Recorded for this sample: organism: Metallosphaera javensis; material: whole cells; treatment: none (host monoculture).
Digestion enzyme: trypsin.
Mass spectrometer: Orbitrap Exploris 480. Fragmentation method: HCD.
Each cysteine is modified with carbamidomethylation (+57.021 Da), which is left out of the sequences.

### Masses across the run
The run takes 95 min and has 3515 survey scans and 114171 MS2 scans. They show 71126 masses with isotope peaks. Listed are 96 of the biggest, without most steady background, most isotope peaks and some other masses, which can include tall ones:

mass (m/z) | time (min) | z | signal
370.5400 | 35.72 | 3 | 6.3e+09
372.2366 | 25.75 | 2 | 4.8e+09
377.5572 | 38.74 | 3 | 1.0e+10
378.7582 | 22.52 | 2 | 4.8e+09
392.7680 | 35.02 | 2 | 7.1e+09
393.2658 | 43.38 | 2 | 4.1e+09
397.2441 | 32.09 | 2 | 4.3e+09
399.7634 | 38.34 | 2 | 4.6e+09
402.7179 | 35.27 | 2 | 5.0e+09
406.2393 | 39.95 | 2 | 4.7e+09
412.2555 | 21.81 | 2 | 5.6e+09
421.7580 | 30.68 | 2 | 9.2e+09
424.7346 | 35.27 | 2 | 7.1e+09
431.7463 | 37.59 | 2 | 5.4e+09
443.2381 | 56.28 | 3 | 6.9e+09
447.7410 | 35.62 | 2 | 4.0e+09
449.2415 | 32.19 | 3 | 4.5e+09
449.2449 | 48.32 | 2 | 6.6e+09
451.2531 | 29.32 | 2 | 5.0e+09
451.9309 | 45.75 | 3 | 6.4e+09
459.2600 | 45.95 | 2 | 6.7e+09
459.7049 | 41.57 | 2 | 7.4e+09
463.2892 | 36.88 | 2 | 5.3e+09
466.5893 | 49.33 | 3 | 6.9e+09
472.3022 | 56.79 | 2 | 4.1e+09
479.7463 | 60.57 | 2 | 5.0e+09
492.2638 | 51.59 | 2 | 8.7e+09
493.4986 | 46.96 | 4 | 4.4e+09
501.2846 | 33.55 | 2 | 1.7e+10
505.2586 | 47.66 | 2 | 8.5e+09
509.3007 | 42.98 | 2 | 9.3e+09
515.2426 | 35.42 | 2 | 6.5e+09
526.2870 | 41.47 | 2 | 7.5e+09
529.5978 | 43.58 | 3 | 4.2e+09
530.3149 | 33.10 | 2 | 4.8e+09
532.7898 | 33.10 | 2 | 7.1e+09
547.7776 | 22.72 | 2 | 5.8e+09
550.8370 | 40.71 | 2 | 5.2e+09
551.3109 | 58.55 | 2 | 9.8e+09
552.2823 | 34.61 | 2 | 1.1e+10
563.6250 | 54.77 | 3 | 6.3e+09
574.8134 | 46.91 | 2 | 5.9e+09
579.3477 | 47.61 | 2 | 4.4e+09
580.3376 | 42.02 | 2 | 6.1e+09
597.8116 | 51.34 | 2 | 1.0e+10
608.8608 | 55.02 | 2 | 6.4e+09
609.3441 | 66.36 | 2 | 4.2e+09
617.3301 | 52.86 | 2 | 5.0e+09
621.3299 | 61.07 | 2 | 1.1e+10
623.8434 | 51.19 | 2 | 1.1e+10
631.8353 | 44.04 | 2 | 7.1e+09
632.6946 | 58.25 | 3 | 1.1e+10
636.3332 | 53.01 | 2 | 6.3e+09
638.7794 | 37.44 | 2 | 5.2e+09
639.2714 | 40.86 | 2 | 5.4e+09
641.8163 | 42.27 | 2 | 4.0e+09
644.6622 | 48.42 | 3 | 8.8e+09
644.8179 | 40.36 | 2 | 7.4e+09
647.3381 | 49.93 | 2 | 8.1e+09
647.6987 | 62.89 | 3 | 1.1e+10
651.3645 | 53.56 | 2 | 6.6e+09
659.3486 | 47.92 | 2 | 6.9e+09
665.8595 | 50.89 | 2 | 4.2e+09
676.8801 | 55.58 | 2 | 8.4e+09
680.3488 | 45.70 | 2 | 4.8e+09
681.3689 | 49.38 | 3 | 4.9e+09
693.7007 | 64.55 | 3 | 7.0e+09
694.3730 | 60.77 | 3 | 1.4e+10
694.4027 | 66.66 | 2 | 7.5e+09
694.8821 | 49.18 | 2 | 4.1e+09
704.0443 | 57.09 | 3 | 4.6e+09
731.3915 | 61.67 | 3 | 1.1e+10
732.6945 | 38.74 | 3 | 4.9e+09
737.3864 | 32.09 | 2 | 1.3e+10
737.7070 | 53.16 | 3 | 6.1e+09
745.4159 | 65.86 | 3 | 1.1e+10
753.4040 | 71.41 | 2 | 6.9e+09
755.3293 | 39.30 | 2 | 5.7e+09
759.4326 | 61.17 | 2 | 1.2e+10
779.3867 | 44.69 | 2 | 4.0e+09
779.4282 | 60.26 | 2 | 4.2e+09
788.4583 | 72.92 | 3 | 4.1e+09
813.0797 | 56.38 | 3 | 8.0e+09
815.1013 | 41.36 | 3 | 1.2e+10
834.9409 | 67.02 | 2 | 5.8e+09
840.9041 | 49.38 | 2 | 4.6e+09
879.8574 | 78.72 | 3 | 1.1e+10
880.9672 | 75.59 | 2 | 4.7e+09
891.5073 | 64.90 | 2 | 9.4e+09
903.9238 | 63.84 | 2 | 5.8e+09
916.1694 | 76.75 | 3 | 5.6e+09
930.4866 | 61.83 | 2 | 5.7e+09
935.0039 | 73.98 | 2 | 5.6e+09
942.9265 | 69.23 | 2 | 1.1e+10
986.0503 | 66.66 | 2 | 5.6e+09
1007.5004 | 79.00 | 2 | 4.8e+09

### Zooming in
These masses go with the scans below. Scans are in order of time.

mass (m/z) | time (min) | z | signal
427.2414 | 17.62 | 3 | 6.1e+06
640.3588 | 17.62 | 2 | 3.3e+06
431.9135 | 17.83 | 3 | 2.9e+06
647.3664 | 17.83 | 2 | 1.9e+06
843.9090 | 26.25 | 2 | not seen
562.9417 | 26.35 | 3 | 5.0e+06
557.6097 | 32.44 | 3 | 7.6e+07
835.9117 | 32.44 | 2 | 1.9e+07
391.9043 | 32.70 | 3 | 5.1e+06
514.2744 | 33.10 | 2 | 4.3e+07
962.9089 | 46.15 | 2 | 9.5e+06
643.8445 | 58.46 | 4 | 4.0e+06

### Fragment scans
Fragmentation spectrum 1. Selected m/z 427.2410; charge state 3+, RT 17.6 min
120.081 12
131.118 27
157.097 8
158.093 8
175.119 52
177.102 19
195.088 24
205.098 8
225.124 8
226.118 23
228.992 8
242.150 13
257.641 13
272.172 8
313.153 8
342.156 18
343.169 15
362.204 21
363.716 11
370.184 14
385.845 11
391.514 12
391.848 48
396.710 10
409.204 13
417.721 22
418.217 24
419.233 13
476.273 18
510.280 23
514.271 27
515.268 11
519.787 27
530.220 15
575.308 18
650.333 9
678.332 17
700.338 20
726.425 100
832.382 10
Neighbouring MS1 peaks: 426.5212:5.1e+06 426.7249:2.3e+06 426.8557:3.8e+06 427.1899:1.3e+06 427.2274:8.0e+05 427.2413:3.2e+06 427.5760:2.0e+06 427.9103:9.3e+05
Peak identities:
175.119  y1
272.172  y2
726.425  y6
363.716  y6++
476.273  y8++
519.787  y9++
242.150  b2
158.093  y1-NH3
419.233  y7-NH3++
575.308  y10-NH3++
225.124  b2-NH3
409.204  b4-NH3
313.153  int. QSP
Rank 1: LQSPQPTKQPR
Certainty: 99%

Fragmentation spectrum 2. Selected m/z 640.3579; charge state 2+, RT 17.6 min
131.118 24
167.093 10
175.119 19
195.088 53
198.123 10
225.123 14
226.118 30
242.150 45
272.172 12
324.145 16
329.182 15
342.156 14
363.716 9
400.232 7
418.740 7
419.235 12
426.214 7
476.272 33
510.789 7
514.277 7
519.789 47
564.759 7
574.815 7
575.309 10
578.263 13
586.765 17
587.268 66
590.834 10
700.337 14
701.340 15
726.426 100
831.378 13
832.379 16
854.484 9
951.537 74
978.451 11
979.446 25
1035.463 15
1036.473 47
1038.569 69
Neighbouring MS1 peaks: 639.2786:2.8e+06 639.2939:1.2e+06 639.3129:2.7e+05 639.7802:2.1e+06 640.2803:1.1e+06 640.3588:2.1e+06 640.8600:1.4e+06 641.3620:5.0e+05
The same neutral mass as scan 1, at another charge and at about the same time. Shared peaks include scan 1's b2, y1, y2, y6, y6++, y8++ and y9++.
Peak identities:
175.119  y1
272.172  y2
400.232  y3
726.426  y6
363.716  y6++
854.484  y7
951.537  y8
476.272  y8++
1038.569  y9
519.789  y9++
242.150  b2
329.182  b3
418.740  y7-H2O++
419.235  y7-NH3++
574.815  y10-H2O++
575.309  y10-NH3++
225.123  b2-NH3
198.123  int. PQ-CO
226.118  int. PQ
Rank 1: LQSPQPTKQPR
Certainty: 99%

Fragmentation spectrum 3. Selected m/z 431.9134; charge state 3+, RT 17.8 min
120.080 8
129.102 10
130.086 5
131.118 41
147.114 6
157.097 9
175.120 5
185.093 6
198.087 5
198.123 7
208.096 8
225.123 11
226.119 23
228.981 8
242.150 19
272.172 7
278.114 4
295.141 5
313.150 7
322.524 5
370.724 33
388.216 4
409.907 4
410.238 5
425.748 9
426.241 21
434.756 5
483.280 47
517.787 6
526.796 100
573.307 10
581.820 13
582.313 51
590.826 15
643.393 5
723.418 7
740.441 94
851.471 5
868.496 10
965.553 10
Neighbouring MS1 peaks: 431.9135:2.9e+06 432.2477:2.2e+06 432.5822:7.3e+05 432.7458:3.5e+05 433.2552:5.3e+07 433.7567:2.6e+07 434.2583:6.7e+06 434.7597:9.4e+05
Against scan 2, this peptide measures about 14.02 Da heavier. The peaks in common include that scan's b2, y1 and y2. Shifted by that mass, divided by the ion's charge: scan 2's y6 to 740.441, y6++ to 370.724, y7 to 868.496, y8 to 965.553, y8++ to 483.280.
Peak identities:
175.120  y1
272.172  y2
643.393  y5
740.441  y6
370.724  y6++
868.496  y7
434.756  y7++
965.553  y8
483.280  y8++
322.524  y8+++
526.796  y9++
590.826  y10++
242.150  b2
426.241  b4
723.418  y6-NH3
851.471  y7-NH3
425.748  y7-H2O++
517.787  y9-H2O++
581.820  y10-H2O++
582.313  y10-NH3++
225.123  b2-NH3
157.097  int. SP-CO
185.093  int. SP
198.123  int. PQ-CO
226.119  int. PQ
295.141  int. QSP-H2O
313.150  int. QSP
Rank 1: LQSPQPTK[Methyl]QPR
Certainty: 85%

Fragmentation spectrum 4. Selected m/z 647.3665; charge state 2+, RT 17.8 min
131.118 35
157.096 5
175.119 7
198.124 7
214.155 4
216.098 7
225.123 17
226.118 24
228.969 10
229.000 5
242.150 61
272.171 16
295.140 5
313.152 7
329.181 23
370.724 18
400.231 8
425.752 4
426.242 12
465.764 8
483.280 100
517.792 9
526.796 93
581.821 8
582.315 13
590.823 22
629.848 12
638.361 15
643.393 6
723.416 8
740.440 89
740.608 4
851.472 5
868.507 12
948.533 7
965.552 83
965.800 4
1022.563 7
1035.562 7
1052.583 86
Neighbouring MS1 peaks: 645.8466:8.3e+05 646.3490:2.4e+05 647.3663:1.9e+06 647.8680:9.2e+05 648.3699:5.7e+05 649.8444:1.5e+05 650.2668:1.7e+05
The same neutral mass as scan 3, in a different charge state and at about the same time. The peaks in common include scan 3's y5, y6, y6++, y7, y8, y8++, y9++ and y10++.
Peak identities:
175.119  y1
272.171  y2
400.231  y3
643.393  y5
740.440  y6
370.724  y6++
868.507  y7
965.552  y8
483.280  y8++
1052.583  y9
526.796  y9++
590.823  y10++
242.150  b2
329.181  b3
1022.563  b9
723.416  y6-NH3
851.472  y7-NH3
425.752  y7-H2O++
948.533  y8-NH3
1035.562  y9-NH3
517.792  y9-H2O++
581.821  y10-H2O++
582.315  y10-NH3++
225.123  b2-NH3
214.155  a2
638.361  precursor-H2O++
198.124  int. PQ-CO
216.098  int. QS
226.118  int. PQ
295.140  int. QSP-H2O
313.152  int. QSP
Rank 1: LQSPQPTK[Methyl]QPR
Certainty: 85%

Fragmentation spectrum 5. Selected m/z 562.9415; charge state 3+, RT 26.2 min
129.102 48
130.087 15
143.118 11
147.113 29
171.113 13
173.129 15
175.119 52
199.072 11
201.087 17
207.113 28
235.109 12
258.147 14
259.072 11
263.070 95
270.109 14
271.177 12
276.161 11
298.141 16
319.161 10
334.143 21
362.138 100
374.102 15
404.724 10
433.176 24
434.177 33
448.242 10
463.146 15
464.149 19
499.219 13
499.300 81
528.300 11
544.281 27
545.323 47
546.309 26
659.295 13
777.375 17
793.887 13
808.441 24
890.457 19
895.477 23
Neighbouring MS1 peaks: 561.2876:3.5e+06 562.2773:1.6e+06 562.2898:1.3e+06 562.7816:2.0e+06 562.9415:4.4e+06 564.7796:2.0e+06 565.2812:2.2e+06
Peak identities:
175.119  y1
808.441  y7
404.724  y7++
895.477  y8
448.242  y8++
173.129  a2
Rank 1: LSEEM[Oxidation]SVSPATLHNR
Certainty: 60%

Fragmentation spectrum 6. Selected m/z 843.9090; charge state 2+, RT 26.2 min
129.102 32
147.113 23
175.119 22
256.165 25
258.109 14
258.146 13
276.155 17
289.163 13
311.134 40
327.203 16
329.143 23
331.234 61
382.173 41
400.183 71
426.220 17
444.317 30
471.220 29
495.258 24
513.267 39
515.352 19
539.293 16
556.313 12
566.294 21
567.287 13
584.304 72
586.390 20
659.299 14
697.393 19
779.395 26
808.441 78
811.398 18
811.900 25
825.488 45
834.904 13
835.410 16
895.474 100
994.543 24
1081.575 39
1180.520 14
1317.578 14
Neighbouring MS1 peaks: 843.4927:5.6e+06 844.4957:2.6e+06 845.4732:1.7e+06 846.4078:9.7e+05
Peak identities:
175.119  y1
289.163  y2
426.220  y3
808.441  y7
895.474  y8
994.543  y9
1081.575  y10
834.904  precursor-H2O++
835.410  precursor-H2O++ M+1
Rank 1: LSEEM[Oxidation]SVSPATLHNR
Certainty: 99%

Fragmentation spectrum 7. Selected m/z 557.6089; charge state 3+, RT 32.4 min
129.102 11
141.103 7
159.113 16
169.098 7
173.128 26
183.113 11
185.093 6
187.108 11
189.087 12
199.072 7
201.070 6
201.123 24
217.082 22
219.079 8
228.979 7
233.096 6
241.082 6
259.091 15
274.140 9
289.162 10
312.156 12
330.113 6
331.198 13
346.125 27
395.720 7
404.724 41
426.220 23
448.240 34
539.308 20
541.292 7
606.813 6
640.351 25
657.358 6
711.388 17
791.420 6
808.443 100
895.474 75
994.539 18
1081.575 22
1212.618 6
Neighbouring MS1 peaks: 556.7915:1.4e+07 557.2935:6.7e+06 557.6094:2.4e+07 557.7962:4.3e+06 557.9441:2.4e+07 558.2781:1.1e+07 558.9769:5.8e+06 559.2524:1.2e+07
Against scan 6, the neutral mass is about 16.00 Da lighter. Recurring here: that scan's y2, y3, y7, y8, y9 and y10.
Peak identities:
289.162  y2
426.220  y3
539.308  y4
640.351  y5
711.388  y6
808.443  y7
404.724  y7++
895.474  y8
448.240  y8++
994.539  y9
1081.575  y10
541.292  y10++
1212.618  y11
606.813  y11++
201.123  b2
791.420  y7-NH3
395.720  y7-H2O++
183.113  b2-H2O
312.156  b3-H2O
173.128  a2
141.103  int. PA-CO
159.113  int. SV-CO
169.098  int. PA
185.093  int. SP
187.108  int. SV
189.087  int. SE-CO
199.072  int. SE-H2O
201.070  int. MS-H2O
217.082  int. SE
219.079  int. MS
241.082  int. EE-H2O
259.091  int. EE
274.140  int. SVS
346.125  int. SEE
Rank 1: LSEEMSVSPATLHNR
Certainty: 99%

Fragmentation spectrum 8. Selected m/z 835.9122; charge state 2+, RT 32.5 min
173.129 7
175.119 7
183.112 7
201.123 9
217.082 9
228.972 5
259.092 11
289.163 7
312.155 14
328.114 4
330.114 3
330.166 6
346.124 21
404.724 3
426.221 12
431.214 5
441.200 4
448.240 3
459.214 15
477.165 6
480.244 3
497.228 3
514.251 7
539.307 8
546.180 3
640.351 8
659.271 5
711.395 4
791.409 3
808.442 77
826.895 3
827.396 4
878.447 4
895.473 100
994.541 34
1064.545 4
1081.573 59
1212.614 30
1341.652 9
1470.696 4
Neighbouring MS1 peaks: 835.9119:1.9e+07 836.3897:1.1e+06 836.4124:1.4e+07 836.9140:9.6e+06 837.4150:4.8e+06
The same neutral mass as scan 7, at another charge and at about the same time. Recurring here: that scan's y6, y7, y7++, y8, y8++, y9, y10 and y11.
Peak identities:
175.119  y1
289.163  y2
426.221  y3
539.307  y4
640.351  y5
711.395  y6
808.442  y7
404.724  y7++
895.473  y8
448.240  y8++
994.541  y9
1081.573  y10
1212.614  y11
1341.652  y12
1470.696  y13
201.123  b2
330.166  b3
791.409  y7-NH3
878.447  y8-NH3
1064.545  y10-NH3
183.112  b2-H2O
312.155  b3-H2O
441.200  b4-H2O
659.271  b6-H2O
173.129  a2
827.396  precursor-NH3++
217.082  int. SE
259.092  int. EE
328.114  int. SEE-H2O
346.124  int. SEE
477.165  int. SEEM
Rank 1: LSEEMSVSPATLHNR
Certainty: 99%

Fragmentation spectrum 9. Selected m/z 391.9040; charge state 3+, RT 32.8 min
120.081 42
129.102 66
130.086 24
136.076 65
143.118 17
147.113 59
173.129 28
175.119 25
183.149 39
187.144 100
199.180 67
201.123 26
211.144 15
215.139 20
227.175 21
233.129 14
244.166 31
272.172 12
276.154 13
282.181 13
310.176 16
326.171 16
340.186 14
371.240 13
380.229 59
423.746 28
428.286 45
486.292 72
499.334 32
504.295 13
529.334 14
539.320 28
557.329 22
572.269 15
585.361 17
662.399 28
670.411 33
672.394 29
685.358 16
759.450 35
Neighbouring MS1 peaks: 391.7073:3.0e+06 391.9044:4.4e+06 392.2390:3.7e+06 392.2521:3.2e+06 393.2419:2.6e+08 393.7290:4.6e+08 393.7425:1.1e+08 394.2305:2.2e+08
Peak identities:
175.119  y1
272.172  y2
371.240  y3
499.334  y4
662.399  y5
759.450  y6
380.229  y6++
423.746  y7++
215.139  b2
187.144  a2
136.076  immonium Y
Rank 1: TLLSPYKVPR
Certainty: 99%

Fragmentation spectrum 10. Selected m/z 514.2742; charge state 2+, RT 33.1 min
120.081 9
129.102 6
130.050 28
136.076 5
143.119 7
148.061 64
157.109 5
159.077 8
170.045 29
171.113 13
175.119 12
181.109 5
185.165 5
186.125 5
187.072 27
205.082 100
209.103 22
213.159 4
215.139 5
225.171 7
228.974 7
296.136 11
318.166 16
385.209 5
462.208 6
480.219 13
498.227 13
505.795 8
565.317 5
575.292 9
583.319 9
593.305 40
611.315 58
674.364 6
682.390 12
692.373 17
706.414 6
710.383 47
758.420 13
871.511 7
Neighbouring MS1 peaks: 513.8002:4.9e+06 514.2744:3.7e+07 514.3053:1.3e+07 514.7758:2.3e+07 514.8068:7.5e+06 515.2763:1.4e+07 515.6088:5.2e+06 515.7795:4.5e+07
Peak identities:
148.061  y1
205.082  y2
318.166  y3
209.103  b2
296.136  b3
498.227  b5
611.315  b6
710.383  b7
130.050  y1-H2O
187.072  y2-H2O
480.219  b5-H2O
593.305  b6-H2O
692.373  b7-H2O
181.109  a2
583.319  a6
682.390  a7
143.119  int. LG-CO
171.113  int. LG
185.165  int. LV-CO
213.159  int. LV
215.139  int. TL
Rank 1: AHSTTLVLGE
Certainty: 99%

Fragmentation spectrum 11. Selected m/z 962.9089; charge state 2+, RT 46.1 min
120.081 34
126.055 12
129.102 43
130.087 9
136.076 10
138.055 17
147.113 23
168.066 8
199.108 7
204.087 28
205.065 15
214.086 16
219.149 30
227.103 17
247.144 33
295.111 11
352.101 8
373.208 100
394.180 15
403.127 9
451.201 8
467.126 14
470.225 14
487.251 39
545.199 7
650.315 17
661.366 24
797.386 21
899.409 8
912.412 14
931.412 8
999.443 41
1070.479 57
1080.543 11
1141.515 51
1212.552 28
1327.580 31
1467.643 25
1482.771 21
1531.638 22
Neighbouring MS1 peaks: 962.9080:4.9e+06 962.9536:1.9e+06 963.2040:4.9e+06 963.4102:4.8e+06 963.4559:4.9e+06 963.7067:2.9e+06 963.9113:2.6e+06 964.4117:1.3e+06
Peak identities:
147.113  y1
373.208  y3
487.251  y4
650.315  y5
797.386  y6
912.412  y7
999.443  y8
1070.479  y9
1141.515  y10
1212.552  y11
1327.580  y12
1531.638  y14
247.144  b2
394.180  b3
451.201  b4
129.102  y1-H2O
130.087  y1-NH3
470.225  y4-NH3
1467.643  y14-CH4SO
219.149  a2
199.108  int. PE-CO
205.065  int. M[Oxidation]G
227.103  int. PE
295.111  int. FM[Oxidation]
352.101  int. M[Oxidation]GM[Oxidation]
467.126  int. M[Oxidation]GM[Oxidation]D
120.081  immonium F
136.076  immonium Y
Rank 1: VFM[Oxidation]GM[Oxidation]DAAASDFYNPEK
Certainty: 99%

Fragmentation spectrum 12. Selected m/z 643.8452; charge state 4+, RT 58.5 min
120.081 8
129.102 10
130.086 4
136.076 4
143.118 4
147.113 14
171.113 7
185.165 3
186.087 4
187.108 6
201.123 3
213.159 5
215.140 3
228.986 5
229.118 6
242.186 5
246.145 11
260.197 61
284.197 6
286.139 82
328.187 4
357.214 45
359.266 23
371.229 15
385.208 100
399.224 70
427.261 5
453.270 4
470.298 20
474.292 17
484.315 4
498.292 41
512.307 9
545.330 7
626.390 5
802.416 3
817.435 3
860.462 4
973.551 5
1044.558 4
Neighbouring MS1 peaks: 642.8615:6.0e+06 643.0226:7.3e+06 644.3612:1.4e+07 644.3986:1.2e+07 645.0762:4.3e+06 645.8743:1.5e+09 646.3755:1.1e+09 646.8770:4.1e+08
Peak identities:
147.113  y1
171.113  b2
129.102  y1-H2O
130.086  y1-NH3
201.123  y2-NH3
474.292  b5-H2O
143.118  a2
120.081  immonium F
Rank 1: IGAIHSVIFAGFGSQAIADRVEDAK
Certainty: 60%

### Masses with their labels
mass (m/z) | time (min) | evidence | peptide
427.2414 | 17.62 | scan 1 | LQSPQPTKQPR
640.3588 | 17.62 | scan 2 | LQSPQPTKQPR
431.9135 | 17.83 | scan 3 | LQSPQPTK[Methyl]QPR
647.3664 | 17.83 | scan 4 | LQSPQPTK[Methyl]QPR
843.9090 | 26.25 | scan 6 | LSEEM[Oxidation]SVSPATLHNR
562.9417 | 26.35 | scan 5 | LSEEM[Oxidation]SVSPATLHNR (uncertain)
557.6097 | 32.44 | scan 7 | LSEEMSVSPATLHNR
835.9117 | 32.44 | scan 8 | LSEEMSVSPATLHNR
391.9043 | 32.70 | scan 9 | TLLSPYKVPR
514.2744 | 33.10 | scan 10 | AHSTTLVLGE
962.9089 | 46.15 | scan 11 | VFM[Oxidation]GM[Oxidation]DAAASDFYNPEK
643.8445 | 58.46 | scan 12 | IGAIHSVIFAGFGSQAIADRVEDAK (uncertain)